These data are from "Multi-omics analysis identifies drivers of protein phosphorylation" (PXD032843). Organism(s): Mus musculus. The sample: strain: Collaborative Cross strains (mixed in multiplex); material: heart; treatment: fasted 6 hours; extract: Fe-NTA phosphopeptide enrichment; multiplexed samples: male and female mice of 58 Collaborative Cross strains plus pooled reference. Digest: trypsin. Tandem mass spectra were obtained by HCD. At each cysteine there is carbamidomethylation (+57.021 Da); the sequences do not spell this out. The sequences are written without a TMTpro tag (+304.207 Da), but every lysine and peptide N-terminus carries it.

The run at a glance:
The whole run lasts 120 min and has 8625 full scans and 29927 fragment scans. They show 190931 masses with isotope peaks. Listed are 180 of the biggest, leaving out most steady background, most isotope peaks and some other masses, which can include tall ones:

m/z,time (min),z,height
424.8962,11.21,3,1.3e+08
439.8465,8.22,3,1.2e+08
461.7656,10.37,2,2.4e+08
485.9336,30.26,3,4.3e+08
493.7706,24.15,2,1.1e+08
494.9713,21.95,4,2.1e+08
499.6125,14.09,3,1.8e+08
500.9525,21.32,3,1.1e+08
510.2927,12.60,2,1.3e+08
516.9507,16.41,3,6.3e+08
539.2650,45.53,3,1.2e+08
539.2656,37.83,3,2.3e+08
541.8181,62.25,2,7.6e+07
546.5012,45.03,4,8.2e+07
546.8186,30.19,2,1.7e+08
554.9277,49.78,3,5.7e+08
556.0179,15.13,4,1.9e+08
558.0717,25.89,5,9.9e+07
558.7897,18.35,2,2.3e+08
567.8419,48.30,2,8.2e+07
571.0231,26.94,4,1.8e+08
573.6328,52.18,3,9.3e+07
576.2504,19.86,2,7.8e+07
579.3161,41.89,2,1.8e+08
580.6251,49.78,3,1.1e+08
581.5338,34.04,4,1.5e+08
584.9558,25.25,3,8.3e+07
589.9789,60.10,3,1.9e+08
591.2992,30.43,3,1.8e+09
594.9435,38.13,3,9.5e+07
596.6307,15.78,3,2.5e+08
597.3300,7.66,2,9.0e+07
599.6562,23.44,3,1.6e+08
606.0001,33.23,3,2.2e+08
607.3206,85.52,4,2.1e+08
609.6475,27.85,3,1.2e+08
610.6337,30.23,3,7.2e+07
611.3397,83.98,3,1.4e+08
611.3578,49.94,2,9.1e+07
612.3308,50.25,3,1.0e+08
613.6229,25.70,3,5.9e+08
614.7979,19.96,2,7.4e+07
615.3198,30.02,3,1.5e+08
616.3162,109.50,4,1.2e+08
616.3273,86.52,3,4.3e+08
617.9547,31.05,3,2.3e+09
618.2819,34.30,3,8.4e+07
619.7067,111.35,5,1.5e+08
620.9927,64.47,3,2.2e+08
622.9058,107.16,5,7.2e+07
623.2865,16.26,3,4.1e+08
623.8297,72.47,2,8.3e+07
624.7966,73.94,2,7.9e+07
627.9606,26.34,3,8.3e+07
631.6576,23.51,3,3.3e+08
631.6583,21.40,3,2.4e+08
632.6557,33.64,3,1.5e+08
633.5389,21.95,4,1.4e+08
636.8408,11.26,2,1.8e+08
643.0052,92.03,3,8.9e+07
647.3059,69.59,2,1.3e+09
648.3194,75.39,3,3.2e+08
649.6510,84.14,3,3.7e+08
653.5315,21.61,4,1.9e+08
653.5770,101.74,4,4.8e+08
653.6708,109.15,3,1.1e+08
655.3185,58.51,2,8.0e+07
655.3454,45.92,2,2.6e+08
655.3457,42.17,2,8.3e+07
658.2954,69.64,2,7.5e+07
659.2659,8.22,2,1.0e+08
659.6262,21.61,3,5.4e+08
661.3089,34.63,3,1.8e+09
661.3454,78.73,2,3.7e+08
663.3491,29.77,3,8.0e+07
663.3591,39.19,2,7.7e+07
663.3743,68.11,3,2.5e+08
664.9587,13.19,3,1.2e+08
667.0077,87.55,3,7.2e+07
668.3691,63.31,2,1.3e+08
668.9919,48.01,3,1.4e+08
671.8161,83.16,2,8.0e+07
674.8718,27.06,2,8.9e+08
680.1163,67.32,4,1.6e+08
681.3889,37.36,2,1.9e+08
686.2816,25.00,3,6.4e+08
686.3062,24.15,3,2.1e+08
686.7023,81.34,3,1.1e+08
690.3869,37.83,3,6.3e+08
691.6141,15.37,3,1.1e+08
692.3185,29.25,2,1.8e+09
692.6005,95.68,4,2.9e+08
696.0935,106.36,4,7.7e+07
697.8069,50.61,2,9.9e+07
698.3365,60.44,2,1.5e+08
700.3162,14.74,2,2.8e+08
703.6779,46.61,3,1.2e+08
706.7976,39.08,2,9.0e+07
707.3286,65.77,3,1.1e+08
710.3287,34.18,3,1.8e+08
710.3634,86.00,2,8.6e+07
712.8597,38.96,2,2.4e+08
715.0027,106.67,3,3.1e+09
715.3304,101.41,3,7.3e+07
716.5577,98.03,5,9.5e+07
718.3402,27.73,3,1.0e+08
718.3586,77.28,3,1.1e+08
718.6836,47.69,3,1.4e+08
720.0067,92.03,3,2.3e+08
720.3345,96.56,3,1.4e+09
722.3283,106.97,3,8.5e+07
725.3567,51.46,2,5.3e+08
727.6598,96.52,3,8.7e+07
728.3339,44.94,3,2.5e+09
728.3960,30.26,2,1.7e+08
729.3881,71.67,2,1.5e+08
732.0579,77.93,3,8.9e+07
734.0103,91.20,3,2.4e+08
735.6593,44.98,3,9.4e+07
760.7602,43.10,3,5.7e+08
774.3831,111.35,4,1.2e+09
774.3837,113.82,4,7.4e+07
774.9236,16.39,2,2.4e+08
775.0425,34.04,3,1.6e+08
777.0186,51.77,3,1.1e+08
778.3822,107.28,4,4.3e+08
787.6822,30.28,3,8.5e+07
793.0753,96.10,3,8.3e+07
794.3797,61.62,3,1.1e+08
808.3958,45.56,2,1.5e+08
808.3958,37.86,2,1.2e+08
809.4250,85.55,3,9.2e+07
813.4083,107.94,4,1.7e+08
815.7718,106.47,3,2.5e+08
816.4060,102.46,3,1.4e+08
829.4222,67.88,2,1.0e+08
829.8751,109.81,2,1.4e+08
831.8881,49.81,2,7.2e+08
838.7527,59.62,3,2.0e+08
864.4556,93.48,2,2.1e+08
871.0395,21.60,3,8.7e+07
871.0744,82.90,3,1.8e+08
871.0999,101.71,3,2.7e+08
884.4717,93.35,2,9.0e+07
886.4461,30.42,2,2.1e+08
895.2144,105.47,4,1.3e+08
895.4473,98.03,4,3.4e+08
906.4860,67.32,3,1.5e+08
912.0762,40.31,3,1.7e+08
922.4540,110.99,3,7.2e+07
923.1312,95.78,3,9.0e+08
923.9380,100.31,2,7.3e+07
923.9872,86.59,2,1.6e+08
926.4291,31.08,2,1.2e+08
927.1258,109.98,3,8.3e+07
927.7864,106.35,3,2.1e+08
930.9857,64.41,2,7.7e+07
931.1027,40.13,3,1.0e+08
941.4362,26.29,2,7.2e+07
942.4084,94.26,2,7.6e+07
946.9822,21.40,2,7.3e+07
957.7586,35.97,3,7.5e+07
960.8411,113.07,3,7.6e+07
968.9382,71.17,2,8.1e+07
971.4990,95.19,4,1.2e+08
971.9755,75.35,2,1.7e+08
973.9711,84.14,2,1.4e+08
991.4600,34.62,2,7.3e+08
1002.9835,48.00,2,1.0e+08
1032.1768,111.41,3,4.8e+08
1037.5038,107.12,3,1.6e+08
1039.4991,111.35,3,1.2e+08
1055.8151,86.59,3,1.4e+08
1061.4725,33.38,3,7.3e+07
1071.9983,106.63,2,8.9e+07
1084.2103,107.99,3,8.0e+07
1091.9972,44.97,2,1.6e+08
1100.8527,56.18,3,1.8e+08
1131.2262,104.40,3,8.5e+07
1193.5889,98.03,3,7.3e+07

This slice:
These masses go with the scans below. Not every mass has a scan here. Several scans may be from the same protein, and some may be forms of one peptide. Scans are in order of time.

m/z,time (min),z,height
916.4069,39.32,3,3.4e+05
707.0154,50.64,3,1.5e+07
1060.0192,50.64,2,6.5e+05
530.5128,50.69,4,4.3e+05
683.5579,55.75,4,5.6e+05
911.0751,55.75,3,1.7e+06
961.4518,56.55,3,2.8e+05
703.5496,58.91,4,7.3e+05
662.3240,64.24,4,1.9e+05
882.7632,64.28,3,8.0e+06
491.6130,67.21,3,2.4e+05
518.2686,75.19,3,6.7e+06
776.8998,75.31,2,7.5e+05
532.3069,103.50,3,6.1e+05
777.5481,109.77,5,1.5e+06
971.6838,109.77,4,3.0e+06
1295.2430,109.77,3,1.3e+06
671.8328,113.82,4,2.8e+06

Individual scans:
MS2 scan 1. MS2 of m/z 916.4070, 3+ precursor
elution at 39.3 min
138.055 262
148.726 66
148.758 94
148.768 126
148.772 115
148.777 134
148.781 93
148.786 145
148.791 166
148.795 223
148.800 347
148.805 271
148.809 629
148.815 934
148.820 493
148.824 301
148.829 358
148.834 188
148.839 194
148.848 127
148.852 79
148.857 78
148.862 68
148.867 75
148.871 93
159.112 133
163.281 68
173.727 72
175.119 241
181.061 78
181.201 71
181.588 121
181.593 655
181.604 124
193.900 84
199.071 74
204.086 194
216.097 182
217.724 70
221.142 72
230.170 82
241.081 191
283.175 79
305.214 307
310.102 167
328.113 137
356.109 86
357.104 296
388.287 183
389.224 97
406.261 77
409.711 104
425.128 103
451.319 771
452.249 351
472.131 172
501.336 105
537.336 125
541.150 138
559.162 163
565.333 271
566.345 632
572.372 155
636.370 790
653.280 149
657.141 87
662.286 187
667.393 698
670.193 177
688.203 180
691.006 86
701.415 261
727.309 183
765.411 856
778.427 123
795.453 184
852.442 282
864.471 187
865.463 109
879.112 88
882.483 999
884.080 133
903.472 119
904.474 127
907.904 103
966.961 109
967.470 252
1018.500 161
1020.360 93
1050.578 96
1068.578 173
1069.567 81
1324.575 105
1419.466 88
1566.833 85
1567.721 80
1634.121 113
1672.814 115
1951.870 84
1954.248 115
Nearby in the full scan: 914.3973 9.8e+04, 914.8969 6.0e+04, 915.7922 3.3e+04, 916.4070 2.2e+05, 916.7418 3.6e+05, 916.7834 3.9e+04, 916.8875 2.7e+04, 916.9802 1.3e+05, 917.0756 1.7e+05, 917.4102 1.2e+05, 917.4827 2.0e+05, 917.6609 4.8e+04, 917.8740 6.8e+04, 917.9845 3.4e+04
Peak annotations: 451.319 y1 +K, 566.345 y2 +D, 667.393 y3 +T, 795.453 y4 +Q, 882.483 y5 +S, 1068.578 y7 +SV, 452.249 b1 +M[Oxidation], 565.333 b2 +L, 636.370 b3 +A, 765.411 b4 +E, 852.442 b5 +S, 967.470 b6 +D, 778.427 y4-NH3, 389.224 y4-H2O(2+), 864.471 y5-H2O, 865.463 y5-NH3, 1050.578 y7-H2O, 501.336 b2-CH4SO, 572.372 b3-CH4SO, 701.415 b4-CH4SO, 903.472 b6-CH4SO, 1018.500 b7-CH4SO, 537.336 a2, 305.214 tag ion, 904.474 b6-CH4SO isotope
Possible sequences: {"M[Oxidation]LAESDDS[Phospho]GDEESVSQTDK": 0.98}
Source protein: Oxysterol-binding protein 1 (Osbp, Q3B7Z2)

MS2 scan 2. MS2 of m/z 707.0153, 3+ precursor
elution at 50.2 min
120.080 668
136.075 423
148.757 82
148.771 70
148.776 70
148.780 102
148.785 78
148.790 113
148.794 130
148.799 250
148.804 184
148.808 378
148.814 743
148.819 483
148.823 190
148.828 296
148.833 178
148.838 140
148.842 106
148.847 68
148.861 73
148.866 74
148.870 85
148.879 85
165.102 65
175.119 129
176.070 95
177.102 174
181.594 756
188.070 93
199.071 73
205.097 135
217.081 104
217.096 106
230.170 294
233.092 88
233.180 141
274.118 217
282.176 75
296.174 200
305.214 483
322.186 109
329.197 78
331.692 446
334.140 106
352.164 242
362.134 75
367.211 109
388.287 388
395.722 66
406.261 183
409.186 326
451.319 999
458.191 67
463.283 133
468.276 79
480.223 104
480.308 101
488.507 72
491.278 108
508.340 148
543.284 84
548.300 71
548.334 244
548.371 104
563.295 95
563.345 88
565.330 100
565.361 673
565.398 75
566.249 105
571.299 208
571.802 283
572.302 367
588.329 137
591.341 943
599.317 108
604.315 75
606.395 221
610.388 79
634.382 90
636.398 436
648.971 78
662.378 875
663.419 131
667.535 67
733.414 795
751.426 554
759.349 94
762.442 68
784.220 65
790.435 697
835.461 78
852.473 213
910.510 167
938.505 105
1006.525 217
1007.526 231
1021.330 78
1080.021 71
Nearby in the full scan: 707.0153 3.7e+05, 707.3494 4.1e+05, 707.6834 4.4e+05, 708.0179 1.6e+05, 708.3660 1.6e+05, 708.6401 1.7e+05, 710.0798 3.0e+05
Peak annotations: 451.319 y1 +K, 565.361 y2 +N, 636.398 y3 +A, 751.426 y4 +D, 852.473 y5 +T, 406.261 b1 +T, 463.283 b2 +G, 591.341 b3 +Q, 662.378 b4 +A, 733.414 b5 +A, 790.435 b6 +G, 548.334 y2-NH3, 367.211 y4-H2O(2+), 1006.525 b8-H3PO4, 563.345 a3, 634.382 a4, 762.442 a6, 120.080 F immonium, 136.075 Y immonium, 305.214 tag ion, 1007.526 b8-H3PO4 isotope
Possible sequences: {"TGQAAGFS[Phospho]YTDANK": 0.90, "TGQAAGFSY[Phospho]TDANK": 0.05}
The peaks do not settle the modification site.
Source protein: Cytochrome c, somatic (Cycs, P62897)

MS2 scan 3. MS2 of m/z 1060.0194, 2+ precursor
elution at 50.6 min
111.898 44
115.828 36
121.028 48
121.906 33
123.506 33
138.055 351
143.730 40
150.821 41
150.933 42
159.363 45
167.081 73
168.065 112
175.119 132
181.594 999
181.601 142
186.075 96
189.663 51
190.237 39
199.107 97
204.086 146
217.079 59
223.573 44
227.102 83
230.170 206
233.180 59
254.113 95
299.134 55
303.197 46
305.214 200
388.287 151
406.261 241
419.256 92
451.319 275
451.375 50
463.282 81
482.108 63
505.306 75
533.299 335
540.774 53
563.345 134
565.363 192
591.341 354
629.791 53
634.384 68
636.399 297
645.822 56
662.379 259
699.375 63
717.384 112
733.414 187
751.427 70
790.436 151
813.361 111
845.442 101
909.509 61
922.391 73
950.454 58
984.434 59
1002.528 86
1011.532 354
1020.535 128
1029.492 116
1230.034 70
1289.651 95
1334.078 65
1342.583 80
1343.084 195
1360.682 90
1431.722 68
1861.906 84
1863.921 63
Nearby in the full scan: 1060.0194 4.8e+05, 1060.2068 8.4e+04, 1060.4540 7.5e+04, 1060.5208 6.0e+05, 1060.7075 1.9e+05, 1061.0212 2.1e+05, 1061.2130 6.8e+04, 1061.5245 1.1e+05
Same neutral mass as scan 2, at another charge and at about the same time. The peaks in common include that scan's b3, b4, b5, b6, y1, y2, y3 and y4.
Peak annotations: 451.319 y1 +K, 565.363 y2 +N, 636.399 y3 +A, 751.427 y4 +D, 406.261 b1 +T, 463.282 b2 +G, 591.341 b3 +Q, 662.379 b4 +A, 733.414 b5 +A, 790.436 b6 +G, 563.345 a3, 634.384 a4, 305.214 tag ion
Possible sequences: {"TGQAAGFS[Phospho]YTDANK": 0.70, "TGQAAGFSYT[Phospho]DANK": 0.15, "TGQAAGFSY[Phospho]TDANK": 0.10}
The peaks do not settle the modification site.
Source protein: Cytochrome c, somatic (Cycs, P62897)

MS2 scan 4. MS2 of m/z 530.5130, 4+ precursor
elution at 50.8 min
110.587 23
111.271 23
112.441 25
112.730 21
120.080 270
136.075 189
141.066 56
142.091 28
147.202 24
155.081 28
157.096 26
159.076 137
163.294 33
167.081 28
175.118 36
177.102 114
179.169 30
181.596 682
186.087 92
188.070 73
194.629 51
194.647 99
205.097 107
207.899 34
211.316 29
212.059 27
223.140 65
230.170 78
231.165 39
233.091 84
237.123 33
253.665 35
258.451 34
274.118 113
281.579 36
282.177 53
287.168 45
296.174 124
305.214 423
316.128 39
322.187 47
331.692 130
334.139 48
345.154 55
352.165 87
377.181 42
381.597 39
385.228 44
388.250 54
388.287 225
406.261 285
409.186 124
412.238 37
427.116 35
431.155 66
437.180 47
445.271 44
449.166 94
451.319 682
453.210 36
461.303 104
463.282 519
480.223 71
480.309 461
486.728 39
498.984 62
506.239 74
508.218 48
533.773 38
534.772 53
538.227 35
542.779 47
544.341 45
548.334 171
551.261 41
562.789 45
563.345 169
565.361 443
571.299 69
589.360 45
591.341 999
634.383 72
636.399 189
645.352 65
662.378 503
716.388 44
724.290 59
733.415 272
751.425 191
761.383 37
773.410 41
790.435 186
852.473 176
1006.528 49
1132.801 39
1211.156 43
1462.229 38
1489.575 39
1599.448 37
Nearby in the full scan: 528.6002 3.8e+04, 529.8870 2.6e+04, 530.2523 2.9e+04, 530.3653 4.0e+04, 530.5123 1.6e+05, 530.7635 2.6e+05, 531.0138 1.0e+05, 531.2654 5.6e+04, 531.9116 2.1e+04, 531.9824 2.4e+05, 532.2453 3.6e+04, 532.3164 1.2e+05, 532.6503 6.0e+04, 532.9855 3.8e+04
Same neutral mass as scan 2, at another charge. Shared peaks include that scan's b4, b5, b6, y1, y2, y3, y4 and y5.
Peak annotations: 451.319 y1 +K, 565.361 y2 +N, 636.399 y3 +A, 751.425 y4 +D, 852.473 y5 +T, 406.261 b1 +T, 463.282 b2 +G, 591.341 b3 +Q, 662.378 b4 +A, 733.415 b5 +A, 790.435 b6 +G, 548.334 y2-NH3, 542.779 y7-H3PO4(2+), 445.271 b2-H2O, 645.352 b4-NH3, 716.388 b5-NH3, 773.410 b6-NH3, 1006.528 b8-H3PO4, 563.345 a3, 634.383 a4, 177.102 internal-GF-CO, 186.087 internal-GQ, 205.097 internal-GF, 120.080 F immonium, 136.075 Y immonium, 305.214 tag ion
Possible sequences: {"TGQAAGFS[Phospho]YTDANK": 0.98}
Source protein: Cytochrome c, somatic (Cycs, P62897)

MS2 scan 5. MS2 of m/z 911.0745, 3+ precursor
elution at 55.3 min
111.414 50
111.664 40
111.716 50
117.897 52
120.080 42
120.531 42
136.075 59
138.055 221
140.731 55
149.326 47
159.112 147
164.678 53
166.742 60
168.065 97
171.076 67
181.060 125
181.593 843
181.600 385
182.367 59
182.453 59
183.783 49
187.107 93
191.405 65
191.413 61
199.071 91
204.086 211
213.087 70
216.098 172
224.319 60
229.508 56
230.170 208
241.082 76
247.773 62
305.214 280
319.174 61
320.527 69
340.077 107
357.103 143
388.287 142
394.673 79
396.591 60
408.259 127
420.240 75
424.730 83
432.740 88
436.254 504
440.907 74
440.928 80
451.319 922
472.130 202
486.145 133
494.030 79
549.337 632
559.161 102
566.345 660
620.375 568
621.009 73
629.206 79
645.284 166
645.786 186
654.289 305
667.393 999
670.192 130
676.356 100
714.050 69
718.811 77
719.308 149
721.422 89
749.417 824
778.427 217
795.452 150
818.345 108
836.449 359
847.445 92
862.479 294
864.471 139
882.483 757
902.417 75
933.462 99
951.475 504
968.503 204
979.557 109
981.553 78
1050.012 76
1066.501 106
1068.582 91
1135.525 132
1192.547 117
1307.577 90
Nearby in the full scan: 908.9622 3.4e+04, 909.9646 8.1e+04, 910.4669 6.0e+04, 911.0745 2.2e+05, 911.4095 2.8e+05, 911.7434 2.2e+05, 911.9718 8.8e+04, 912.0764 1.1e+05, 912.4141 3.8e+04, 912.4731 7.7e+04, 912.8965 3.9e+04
Compared with scan 1, this peptide measures about 16.00 Da lighter. Shared peaks include scan 1's y1, y2, y3, y4, y5 and y7. Moved by the same mass: that scan's b1 to 436.254, b2 to 549.337, b3 to 620.375, b4 to 749.417, b5 to 836.449.
Peak annotations: 451.319 y1 +K, 566.345 y2 +D, 667.393 y3 +T, 795.452 y4 +Q, 882.483 y5 +S, 981.553 y6 +V, 1068.582 y7 +S, 436.254 b1 +M, 549.337 b2 +L, 620.375 b3 +A, 749.417 b4 +E, 836.449 b5 +S, 951.475 b6 +D, 1066.501 b7 +D, 778.427 y4-NH3, 864.471 y5-H2O, 432.740 y5-H2O(2+), 933.462 b6-H2O, 1135.525 b8-H3PO4, 1192.547 b9-H3PO4, 1307.577 b10-H3PO4, 408.259 a1, 721.422 a4, 159.112 internal-SV-CO, 187.107 internal-SV, 216.098 internal-SQ, 305.214 tag ion
Possible sequences: {"MLAESDDS[Phospho]GDEESVSQTDK": 0.99}
Source protein: Oxysterol-binding protein 1 (Osbp, Q3B7Z2)

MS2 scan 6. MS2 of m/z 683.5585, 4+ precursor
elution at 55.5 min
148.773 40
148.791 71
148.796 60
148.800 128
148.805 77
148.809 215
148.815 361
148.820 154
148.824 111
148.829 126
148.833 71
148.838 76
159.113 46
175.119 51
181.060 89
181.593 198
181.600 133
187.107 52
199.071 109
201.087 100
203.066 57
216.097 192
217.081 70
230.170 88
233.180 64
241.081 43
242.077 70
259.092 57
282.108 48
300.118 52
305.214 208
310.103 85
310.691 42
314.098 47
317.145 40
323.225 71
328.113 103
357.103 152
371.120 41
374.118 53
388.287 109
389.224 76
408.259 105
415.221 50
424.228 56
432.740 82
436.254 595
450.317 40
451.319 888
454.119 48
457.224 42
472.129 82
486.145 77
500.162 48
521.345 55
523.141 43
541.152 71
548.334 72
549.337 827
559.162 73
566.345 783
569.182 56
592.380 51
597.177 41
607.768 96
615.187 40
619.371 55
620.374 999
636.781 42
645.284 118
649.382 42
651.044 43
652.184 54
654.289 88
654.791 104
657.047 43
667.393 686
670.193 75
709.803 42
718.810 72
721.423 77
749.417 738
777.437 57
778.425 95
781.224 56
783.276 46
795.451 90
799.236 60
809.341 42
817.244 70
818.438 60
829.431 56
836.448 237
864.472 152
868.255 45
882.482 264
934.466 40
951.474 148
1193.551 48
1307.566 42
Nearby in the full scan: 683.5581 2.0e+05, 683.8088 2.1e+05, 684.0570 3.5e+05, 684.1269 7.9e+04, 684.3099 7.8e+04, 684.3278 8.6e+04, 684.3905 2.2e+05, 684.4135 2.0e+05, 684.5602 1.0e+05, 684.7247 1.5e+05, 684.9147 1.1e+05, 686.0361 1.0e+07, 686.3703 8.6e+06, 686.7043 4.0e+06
Same neutral mass as scan 5, in a different charge state and at about the same time. The peaks in common include that scan's b4, b5, b6, y1, y2, y3, y4 and y5.
Peak annotations: 451.319 y1 +K, 566.345 y2 +D, 667.393 y3 +T, 795.451 y4 +Q, 882.482 y5 +S, 436.254 b1 +M, 549.337 b2 +L, 620.374 b3 +A, 749.417 b4 +E, 836.448 b5 +S, 951.474 b6 +D, 548.334 y2-H2O, 649.382 y3-H2O, 777.437 y4-H2O, 778.425 y4-NH3, 389.224 y4-H2O(2+), 864.472 y5-H2O, 432.740 y5-H2O(2+), 818.438 b5-H2O, 1307.566 b10-H3PO4, 408.259 a1, 521.345 a2, 592.380 a3, 721.423 a4, 159.113 internal-SV-CO, 187.107 internal-SV, 199.071 internal-ES-H2O, 201.087 internal-AE, 203.066 internal-SD, 216.097 internal-SQ, 217.081 internal-ES, 241.081 internal-EE-H2O, 259.092 internal-EE, 317.145 internal-SQT, 374.118 internal-DEE, 305.214 tag ion
Possible sequences: {"MLAESDDS[Phospho]GDEESVSQTDK": 0.95}
Source protein: Oxysterol-binding protein 1 (Osbp, Q3B7Z2)

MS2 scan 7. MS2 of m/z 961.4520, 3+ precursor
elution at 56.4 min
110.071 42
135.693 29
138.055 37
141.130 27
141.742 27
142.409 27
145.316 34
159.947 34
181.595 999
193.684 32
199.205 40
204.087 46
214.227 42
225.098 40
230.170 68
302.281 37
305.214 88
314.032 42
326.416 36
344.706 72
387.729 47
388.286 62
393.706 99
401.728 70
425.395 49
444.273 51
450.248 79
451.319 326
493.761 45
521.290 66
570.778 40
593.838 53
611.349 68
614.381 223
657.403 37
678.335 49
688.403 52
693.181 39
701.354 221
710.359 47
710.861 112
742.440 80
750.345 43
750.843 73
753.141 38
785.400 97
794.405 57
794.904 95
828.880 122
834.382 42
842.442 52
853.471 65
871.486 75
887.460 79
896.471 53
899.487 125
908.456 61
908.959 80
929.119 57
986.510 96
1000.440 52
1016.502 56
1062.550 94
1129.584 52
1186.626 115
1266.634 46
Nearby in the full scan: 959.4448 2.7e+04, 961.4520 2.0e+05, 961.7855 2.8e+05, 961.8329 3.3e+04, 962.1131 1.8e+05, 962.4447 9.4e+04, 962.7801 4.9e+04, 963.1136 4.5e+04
Peak annotations: 451.319 y1 +K, 614.381 y2 +Y, 742.440 y3 +Q, 871.486 y4 +E, 986.510 y5 +D, 493.761 y5(2+), 1186.626 y7 +SL, 853.471 y4-H2O, 688.403 b4-H3PO4, 344.706 b4-H3PO4(2+), 401.728 b5-H3PO4(2+), 570.778 b8-NH3(2+), 750.345 b12-H3PO4(2+), 305.214 tag ion, 750.843 b12-H3PO4(2+) isotope
Possible sequences: {"RTGS[Phospho]NISGASS[Phospho]DVSLDEQYK": 0.30, "RTGS[Phospho]NISGAS[Phospho]SDVSLDEQYK": 0.20, "RTGS[Phospho]NIS[Phospho]GASSDVSLDEQYK": 0.20, "RT[Phospho]GSNISGASS[Phospho]DVSLDEQYK": 0.05, "anything else": 0.25}
The peaks do not settle the modification site.
Source protein: Oxysterol-binding protein 1 (Osbp, Q3B7Z2), if the peptide is right

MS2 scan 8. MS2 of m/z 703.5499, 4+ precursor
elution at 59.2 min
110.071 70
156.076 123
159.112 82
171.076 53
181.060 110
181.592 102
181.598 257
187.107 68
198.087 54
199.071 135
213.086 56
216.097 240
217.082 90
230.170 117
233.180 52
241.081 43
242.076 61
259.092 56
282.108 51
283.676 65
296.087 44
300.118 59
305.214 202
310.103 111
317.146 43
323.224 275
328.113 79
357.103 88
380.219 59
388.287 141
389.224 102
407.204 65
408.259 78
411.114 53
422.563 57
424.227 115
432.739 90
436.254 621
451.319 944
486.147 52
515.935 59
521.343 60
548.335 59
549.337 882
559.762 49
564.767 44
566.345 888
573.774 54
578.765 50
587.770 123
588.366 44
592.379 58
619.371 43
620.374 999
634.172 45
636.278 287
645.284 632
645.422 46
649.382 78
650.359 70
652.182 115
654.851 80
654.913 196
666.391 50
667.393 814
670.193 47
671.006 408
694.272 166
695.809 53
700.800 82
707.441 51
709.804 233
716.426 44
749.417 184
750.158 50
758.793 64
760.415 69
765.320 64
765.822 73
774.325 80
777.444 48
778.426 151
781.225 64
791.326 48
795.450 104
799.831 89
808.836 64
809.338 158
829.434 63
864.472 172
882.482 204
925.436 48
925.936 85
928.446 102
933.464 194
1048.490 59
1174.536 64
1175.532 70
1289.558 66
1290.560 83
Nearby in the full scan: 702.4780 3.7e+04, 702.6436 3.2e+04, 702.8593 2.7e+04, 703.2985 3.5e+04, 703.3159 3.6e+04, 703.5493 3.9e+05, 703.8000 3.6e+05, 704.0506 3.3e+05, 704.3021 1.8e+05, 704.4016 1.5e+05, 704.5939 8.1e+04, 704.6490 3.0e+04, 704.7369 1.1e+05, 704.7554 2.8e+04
Against scan 6, the neutral mass is about 79.97 Da heavier. Shared peaks include that scan's b2, b3, b4, y1, y2, y3, y4 and y5.
Peak annotations: 451.319 y1 +K, 566.345 y2 +D, 283.676 y2(2+), 667.393 y3 +T, 795.450 y4 +Q, 882.482 y5 +S, 436.254 b1 +M, 549.337 b2 +L, 620.374 b3 +A, 749.417 b4 +E, 548.335 y2-H2O, 649.382 y3-H2O, 777.444 y4-H2O, 778.426 y4-NH3, 389.224 y4-H2O(2+), 864.472 y5-H2O, 432.739 y5-H2O(2+), 933.464 b6-H3PO4, 1048.490 b7-H3PO4, 408.259 a1, 521.343 a2, 592.379 a3, 159.112 internal-SV-CO, 187.107 internal-SV, 198.087 internal-SQ-H2O, 199.071 internal-ES-H2O, 216.097 internal-SQ, 217.082 internal-ES, 241.081 internal-EE-H2O, 259.092 internal-EE, 317.146 internal-SQT, 305.214 tag ion
Possible sequences: {"MLAES[Phospho]DDS[Phospho]GDEESVSQTDK": 0.95}
Source protein: Oxysterol-binding protein 1 (Osbp, Q3B7Z2)

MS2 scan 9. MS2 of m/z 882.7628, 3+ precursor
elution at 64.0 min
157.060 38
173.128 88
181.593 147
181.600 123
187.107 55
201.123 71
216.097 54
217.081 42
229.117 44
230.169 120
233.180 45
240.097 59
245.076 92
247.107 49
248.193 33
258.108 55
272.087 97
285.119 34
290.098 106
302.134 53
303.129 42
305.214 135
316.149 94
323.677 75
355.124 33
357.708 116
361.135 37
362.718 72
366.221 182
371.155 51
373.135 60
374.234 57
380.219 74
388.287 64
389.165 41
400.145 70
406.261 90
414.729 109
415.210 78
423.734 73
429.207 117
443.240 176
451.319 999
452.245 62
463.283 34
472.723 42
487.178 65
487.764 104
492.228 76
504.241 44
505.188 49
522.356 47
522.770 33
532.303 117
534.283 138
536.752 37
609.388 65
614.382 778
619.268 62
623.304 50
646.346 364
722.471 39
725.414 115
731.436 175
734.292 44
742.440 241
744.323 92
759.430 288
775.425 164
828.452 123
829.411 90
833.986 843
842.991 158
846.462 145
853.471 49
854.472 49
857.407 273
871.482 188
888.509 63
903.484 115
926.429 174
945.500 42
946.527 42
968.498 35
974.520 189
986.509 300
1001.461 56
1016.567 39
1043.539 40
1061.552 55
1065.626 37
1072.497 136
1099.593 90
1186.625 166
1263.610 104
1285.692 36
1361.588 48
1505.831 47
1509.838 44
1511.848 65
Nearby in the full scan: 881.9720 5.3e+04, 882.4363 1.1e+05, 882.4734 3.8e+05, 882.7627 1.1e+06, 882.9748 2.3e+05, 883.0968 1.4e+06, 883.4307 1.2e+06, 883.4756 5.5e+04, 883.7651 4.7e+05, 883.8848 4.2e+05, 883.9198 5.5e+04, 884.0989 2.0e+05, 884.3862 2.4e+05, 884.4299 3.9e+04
Peak annotations: 451.319 y1 +K, 614.382 y2 +Y, 742.440 y3 +Q, 871.482 y4 +E, 986.509 y5 +D, 1099.593 y6 +L, 1186.625 y7 +S, 1285.692 y8 +V, 406.261 b1 +T, 463.283 b2 +G, 744.323 b4 +S[Phospho]N, 857.407 b5 +I, 1001.461 b7 +SG, 1072.497 b8 +A, 1361.588 b11 +SSD, 725.414 y3-NH3, 853.471 y4-H2O, 968.498 y5-H2O, 532.303 b3-H3PO4, 646.346 b4-H3PO4, 759.430 b5-H3PO4, 846.462 b6-H3PO4, 926.429 b6-H2O, 903.484 b7-H3PO4, 974.520 b8-H3PO4, 1061.552 b9-H3PO4, 1263.610 b11-H3PO4, 829.411 a5, 173.128 internal-IS-CO, 187.107 internal-VS, 201.123 internal-IS, 216.097 internal-SGA, 217.081 internal-DE-CO, 229.117 internal-LD, 240.097 internal-EQ-H2O, 245.076 internal-DE, 258.108 internal-EQ, 272.087 internal-SSD-H2O, 290.098 internal-SSD, 302.134 internal-SDV, 303.129 internal-SGAS, 316.149 internal-SLD, 355.124 internal-DEQ-H2O, 361.135 internal-ASSD, 373.135 internal-DEQ, 389.165 internal-SSDV, 305.214 tag ion, 854.472 y4-H2O isotope
Possible sequences: {"TGS[Phospho]NISGASSDVSLDEQYK": 0.99}
Source protein: Oxysterol-binding protein 1 (Osbp, Q3B7Z2)

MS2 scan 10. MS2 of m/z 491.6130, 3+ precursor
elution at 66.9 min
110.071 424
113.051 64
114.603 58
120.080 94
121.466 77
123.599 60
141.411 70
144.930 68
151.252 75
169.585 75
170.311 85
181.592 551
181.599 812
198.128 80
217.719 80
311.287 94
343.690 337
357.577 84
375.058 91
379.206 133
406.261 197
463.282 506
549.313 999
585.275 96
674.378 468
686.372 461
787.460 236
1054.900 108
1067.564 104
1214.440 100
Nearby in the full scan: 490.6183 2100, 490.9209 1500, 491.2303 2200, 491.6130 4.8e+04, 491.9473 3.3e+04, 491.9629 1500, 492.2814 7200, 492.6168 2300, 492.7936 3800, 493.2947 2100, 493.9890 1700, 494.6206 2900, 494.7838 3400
Peak annotations: 379.206 y3 +FGR, 549.313 y5 +GL, 686.372 y6 +H, 343.690 y6(2+), 1067.564 y10, 406.261 b1 +T, 463.282 b2 +G, 674.378 b4 +PN, 787.460 b5 +L, 181.592 y3-NH3(2+), 110.071 H immonium, 120.080 F immonium
Possible sequences: {"TGPNLHGLFGR": 0.99}
Source protein: Cytochrome c, somatic (Cycs, P62897)

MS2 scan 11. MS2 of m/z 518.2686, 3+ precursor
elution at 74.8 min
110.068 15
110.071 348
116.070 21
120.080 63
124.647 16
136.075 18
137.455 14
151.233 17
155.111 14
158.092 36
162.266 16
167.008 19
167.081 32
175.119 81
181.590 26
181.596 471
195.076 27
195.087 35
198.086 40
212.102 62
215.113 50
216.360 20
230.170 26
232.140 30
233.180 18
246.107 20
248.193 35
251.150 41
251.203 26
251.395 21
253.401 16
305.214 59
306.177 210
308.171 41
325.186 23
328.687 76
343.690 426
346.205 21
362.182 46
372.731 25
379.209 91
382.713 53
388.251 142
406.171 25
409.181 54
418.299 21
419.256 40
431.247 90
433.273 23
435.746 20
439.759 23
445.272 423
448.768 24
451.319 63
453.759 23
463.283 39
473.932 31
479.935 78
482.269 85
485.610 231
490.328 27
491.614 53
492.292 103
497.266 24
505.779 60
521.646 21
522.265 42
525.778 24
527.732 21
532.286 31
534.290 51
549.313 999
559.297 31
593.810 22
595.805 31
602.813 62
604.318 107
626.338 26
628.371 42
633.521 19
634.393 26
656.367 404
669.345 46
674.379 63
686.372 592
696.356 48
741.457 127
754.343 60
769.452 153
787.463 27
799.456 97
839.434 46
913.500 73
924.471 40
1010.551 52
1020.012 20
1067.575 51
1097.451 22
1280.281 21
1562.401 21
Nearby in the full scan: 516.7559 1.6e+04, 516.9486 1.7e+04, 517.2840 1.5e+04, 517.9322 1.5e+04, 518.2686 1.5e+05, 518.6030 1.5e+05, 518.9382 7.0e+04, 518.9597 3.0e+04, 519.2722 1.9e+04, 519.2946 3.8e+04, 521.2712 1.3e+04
Compared with scan 10, this peptide measures about 79.97 Da heavier. The peaks in common include that scan's y3, y5, y6, y6(2+) and y10. Moved by the same mass: scan 10's b4 to 754.343.
Peak annotations: 175.119 y1 +R, 232.140 y2 +G, 379.209 y3 +F, 492.292 y4 +L, 549.313 y5 +G, 686.372 y6 +H, 343.690 y6(2+), 799.456 y7 +L, 913.500 y8 +N, 1010.551 y9 +P, 505.779 y9(2+), 1067.575 y10 +G, 534.290 y10(2+), 754.343 b4, 158.092 y1-NH3, 215.113 y2-NH3, 362.182 y3-NH3, 181.596 y3-NH3(2+), 532.286 y5-NH3, 669.345 y6-NH3, 497.266 y9-NH3(2+), 525.778 y10-NH3(2+), 445.272 b2-H3PO4, 656.367 b4-H3PO4, 769.452 b5-H3PO4, 453.759 b6-H3PO4(2+), 482.269 b7-H3PO4(2+), 485.610 precursor-H3PO4(3+), 195.087 internal-HG, 212.102 internal-PN, 251.150 internal-LH, 308.171 internal-LHG, 325.186 internal-PNL, 110.071 H immonium, 120.080 F immonium, 305.214 tag ion
Possible sequences: {"T[Phospho]GPNLHGLFGR": 0.99}
Source protein: Cytochrome c, somatic (Cycs, P62897)

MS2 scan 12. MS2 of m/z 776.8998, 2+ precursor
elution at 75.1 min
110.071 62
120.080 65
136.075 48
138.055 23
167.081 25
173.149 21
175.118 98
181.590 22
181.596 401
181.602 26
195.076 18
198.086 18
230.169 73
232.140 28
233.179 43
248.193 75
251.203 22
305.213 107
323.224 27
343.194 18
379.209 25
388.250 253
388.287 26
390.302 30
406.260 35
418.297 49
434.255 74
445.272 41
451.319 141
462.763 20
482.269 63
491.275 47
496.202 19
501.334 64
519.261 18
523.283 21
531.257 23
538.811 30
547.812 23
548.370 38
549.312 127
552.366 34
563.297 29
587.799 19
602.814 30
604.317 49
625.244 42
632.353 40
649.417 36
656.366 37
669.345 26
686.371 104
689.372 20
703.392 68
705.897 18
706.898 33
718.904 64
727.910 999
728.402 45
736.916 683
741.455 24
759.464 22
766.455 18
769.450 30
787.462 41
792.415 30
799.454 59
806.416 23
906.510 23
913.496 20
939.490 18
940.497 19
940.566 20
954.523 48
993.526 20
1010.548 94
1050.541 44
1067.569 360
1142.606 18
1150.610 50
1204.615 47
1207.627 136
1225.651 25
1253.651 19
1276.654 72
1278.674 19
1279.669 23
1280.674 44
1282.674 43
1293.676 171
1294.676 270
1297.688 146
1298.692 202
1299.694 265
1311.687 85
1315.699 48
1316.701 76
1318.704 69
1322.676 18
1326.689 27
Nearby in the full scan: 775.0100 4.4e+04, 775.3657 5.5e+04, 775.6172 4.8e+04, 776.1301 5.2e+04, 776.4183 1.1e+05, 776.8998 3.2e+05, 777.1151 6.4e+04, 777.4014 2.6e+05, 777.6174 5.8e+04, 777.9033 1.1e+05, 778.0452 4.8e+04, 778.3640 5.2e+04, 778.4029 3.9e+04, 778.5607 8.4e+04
Same neutral mass as scan 11, in a different charge state and at about the same time. Recurring here: scan 11's y2, y3, y5, y6, y7, y8, y9 and y10.
Peak annotations: 175.118 y1 +R, 232.140 y2 +G, 379.209 y3 +F, 549.312 y5 +GL, 686.371 y6 +H, 799.454 y7 +L, 913.496 y8 +N, 1010.548 y9 +P, 1067.569 y10 +G, 531.257 b7(2+), 587.799 b8(2+) +L, 669.345 y6-NH3, 993.526 y9-NH3, 1050.541 y10-NH3, 445.272 b2-H3PO4, 656.366 b4-H3PO4, 769.450 b5-H3PO4, 906.510 b6-H3PO4, 482.269 b7-H3PO4(2+), 538.811 b8-H3PO4(2+), 727.910 precursor-H3PO4(2+), 519.261 internal-PNLHG, 632.353 internal-PNLHGL, 110.071 H immonium, 120.080 F immonium, 305.213 tag ion
Possible sequences: {"T[Phospho]GPNLHGLFGR": 0.99}
Source protein: Cytochrome c, somatic (Cycs, P62897)

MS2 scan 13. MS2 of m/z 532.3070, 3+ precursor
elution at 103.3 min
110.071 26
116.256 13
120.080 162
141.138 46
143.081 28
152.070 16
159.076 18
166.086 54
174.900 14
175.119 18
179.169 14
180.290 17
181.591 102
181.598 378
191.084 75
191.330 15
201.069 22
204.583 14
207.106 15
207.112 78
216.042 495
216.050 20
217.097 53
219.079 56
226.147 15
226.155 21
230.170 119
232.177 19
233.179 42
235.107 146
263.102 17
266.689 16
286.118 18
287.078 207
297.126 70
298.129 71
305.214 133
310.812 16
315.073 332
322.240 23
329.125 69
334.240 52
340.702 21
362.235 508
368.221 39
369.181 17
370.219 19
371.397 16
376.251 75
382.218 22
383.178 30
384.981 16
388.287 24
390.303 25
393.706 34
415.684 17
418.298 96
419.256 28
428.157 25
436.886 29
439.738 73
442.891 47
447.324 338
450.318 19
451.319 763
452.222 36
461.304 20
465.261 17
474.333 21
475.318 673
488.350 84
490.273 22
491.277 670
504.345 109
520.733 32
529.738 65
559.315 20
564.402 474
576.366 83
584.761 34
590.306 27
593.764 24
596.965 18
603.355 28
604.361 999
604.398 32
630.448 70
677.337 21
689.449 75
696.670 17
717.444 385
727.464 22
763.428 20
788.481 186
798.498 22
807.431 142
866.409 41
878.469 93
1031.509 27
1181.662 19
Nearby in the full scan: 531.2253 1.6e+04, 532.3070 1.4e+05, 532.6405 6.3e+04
Peak annotations: 451.319 y1 +K, 564.402 y2 +L, 807.431 y3 +Y[Phospho], 878.469 y4 +A, 439.738 y4(2+), 376.251 b1 +A, 491.277 b2 +D, 604.361 b3 +L, 717.444 b4 +I, 788.481 b5 +A, 1031.509 b6 +Y[Phospho], 576.366 a3, 689.449 a4, 428.157 internal-IAY[Phospho], 216.042 Y(ph) immonium, 305.214 tag ion
Possible sequences: {"ADLIAY[Phospho]LK": 0.99}
Source protein: Cytochrome c, somatic (Cycs, P62897)

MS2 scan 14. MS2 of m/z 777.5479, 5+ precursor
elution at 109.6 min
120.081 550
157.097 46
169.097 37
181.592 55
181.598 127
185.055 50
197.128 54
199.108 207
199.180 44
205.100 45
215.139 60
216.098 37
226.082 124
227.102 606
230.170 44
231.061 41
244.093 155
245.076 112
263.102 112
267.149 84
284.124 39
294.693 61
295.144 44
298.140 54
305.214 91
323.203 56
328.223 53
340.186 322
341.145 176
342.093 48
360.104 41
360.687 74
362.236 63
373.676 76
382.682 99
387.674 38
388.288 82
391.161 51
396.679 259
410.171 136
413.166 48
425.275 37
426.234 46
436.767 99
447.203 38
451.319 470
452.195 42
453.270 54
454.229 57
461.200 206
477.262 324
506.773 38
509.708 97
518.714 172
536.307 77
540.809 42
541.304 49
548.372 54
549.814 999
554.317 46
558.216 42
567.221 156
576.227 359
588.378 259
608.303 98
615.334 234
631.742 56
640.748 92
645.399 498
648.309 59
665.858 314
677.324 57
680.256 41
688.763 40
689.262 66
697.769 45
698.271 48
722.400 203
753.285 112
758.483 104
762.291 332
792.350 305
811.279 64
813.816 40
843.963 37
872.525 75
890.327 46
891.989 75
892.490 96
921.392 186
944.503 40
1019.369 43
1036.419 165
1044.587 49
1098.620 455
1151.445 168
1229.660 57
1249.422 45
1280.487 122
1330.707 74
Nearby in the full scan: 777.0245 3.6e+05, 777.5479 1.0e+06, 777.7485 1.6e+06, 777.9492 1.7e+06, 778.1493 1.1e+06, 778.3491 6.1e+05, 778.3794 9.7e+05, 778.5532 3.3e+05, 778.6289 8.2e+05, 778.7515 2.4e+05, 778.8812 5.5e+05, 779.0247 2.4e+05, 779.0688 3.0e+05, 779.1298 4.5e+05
Peak annotations: 451.319 y1 +K, 588.378 y2 +H, 294.693 y2(2+), 645.399 y3 +G, 323.203 y3(2+), 758.483 y4 +L, 872.525 y5 +N, 436.767 y5(2+), 1098.620 y7 +PE, 549.814 y7(2+), 1229.660 y8 +M, 615.334 y8(2+), 1330.707 y9 +T, 665.858 y9(2+), 722.400 y10(2+) +I, 891.989 y13(2+) +PEI, 362.236 b1 +G, 477.262 b2 +D, 608.303 b3 +M, 890.327 b5 +S[Phospho]D, 1019.369 b6 +E, 1249.422 b8 +DD, 540.809 y7-H2O(2+), 541.304 y7-NH3(2+), 677.324 b4-H3PO4, 792.350 b5-H3PO4, 921.392 b6-H3PO4, 1036.419 b7-H3PO4, 1151.445 b8-H3PO4, 1280.487 b9-H3PO4, 169.097 internal-AP, 197.128 internal-IT-H2O, 199.108 internal-PE-CO, 215.139 internal-IT, 216.098 internal-EN-CO, 226.082 internal-EN-H2O, 227.102 internal-PE, 231.061 internal-DD, 244.093 internal-EN, 245.076 internal-DE, 263.102 internal-FD, 267.149 internal-FF-CO, 284.124 internal-DAP, 295.144 internal-FF, 298.140 internal-APE, 328.223 internal-IIT, 340.186 internal-PEI, 341.145 internal-PEN, 342.093 internal-DED-H2O, 360.104 internal-DED, 391.161 internal-NEF, 410.171 internal-FFD, 413.166 internal-DAPE, 453.270 internal-PEII, 454.229 internal-PENL, 554.317 internal-PEIIT, 648.309 internal-PENLGH, 120.081 F immonium, 305.214 tag ion, 892.490 y13(2+) isotope
Possible sequences: {"GDMS[Phospho]DEDDENEFFDAPEIITMPENLGHK": 0.99}
Source protein: Oxysterol-binding protein 1 (Osbp, Q3B7Z2)

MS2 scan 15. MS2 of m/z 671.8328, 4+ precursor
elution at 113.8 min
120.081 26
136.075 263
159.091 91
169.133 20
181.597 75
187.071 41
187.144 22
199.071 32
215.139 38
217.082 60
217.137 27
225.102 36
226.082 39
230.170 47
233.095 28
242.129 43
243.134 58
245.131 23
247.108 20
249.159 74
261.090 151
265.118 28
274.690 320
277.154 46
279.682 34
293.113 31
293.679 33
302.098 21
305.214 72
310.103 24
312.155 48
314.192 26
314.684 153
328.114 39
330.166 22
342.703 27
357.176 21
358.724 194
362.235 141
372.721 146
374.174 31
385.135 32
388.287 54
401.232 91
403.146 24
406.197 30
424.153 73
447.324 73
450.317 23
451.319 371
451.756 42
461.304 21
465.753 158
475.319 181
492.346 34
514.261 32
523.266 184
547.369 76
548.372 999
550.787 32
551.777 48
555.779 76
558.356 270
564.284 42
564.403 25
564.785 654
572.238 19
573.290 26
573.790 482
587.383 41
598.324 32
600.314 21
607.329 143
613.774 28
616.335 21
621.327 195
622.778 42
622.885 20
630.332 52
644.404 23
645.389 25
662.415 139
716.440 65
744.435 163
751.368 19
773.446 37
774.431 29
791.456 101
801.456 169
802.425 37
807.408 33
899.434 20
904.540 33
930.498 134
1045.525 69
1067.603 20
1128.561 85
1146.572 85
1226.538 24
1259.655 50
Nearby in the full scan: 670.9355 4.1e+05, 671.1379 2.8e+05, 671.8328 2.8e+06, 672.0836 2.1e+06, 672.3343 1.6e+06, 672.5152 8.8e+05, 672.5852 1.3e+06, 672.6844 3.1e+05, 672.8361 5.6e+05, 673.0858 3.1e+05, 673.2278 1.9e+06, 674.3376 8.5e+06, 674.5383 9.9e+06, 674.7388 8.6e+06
Peak annotations: 451.319 y1 +K, 548.372 y2 +P, 274.690 y2(2+), 662.415 y3 +N, 791.456 y4 +E, 904.540 y5 +L, 1067.603 y6 +Y, 362.235 b1 +G, 475.319 b2 +I, 899.434 b5 +T[Phospho]WG, 644.404 y3-H2O, 645.389 y3-NH3, 773.446 y4-H2O, 774.431 y4-NH3, 558.356 b3-H3PO4, 744.435 b4-H3PO4, 801.456 b5-H3PO4, 930.498 b6-H3PO4, 1045.525 b7-H3PO4, 1146.572 b8-H3PO4, 1226.538 b8-H2O, 1259.655 b9-H3PO4, 447.324 a2, 187.071 internal-GE, 187.144 internal-TL-CO, 199.071 internal-DT-H2O, 215.139 internal-TL, 217.082 internal-DT, 217.137 internal-LM-CO, 233.095 internal-ME-CO, 243.134 internal-LE, 245.131 internal-LM, 249.159 internal-YL-CO, 261.090 internal-ME, 265.118 internal-EY-CO, 277.154 internal-YL, 293.113 internal-EY, 302.098 internal-GED, 312.155 internal-DTL-H2O, 330.166 internal-DTL, 357.176 internal-LEN, 374.174 internal-LME, 403.146 internal-GEDT, 406.197 internal-EYL, 424.153 internal-MEY, 136.075 Y immonium, 159.091 W immonium, 305.214 tag ion
Possible sequences: {"GIT[Phospho]WGEDTLMEYLENPK": 0.99}
Source protein: Cytochrome c, somatic (Cycs, P62897)

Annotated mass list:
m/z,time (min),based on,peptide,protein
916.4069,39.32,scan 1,M[Oxidation]LAESDDS[Phospho]GDEESVSQTDK,Osbp
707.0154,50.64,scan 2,TGQAAGFS[Phospho]YTDANK (site uncertain),Cycs
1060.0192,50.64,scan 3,TGQAAGFS[Phospho]YTDANK (site uncertain),Cycs
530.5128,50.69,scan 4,TGQAAGFS[Phospho]YTDANK,Cycs
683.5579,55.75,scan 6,MLAESDDS[Phospho]GDEESVSQTDK,Osbp
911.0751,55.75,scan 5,MLAESDDS[Phospho]GDEESVSQTDK,Osbp
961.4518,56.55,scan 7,RTGS[Phospho]NISGASS[Phospho]DVSLDEQYK (only a guess),"Osbp, if the peptide is right"
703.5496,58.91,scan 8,MLAES[Phospho]DDS[Phospho]GDEESVSQTDK,Osbp
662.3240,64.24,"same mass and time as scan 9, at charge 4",TGS[Phospho]NISGASSDVSLDEQYK,Osbp
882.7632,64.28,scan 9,TGS[Phospho]NISGASSDVSLDEQYK,Osbp
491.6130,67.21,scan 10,TGPNLHGLFGR,Cycs
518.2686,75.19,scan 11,T[Phospho]GPNLHGLFGR,Cycs
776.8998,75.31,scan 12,T[Phospho]GPNLHGLFGR,Cycs
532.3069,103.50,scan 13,ADLIAY[Phospho]LK,Cycs
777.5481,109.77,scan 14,GDMS[Phospho]DEDDENEFFDAPEIITMPENLGHK,Osbp
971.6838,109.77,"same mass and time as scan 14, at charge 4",GDMS[Phospho]DEDDENEFFDAPEIITMPENLGHK,Osbp
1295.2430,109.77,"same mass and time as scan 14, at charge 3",GDMS[Phospho]DEDDENEFFDAPEIITMPENLGHK,Osbp
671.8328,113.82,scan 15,GIT[Phospho]WGEDTLMEYLENPK,Cycs

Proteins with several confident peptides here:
- Scans 1, 5, 6, 8, 9 and 14: 3 peptides of Oxysterol-binding protein 1 (Osbp, Q3B7Z2). These scans cover residues 184-202, 346-373 and 375-393 of its 805 residues. Scan 7 may belong here too.
- Scans 2, 3, 4, 10, 11, 12, 13 and 15: 4 peptides of Cytochrome c, somatic (Cycs, P62897). These scans cover residues 29-39, 41-54, 57-73 and 93-100 of its 105 residues.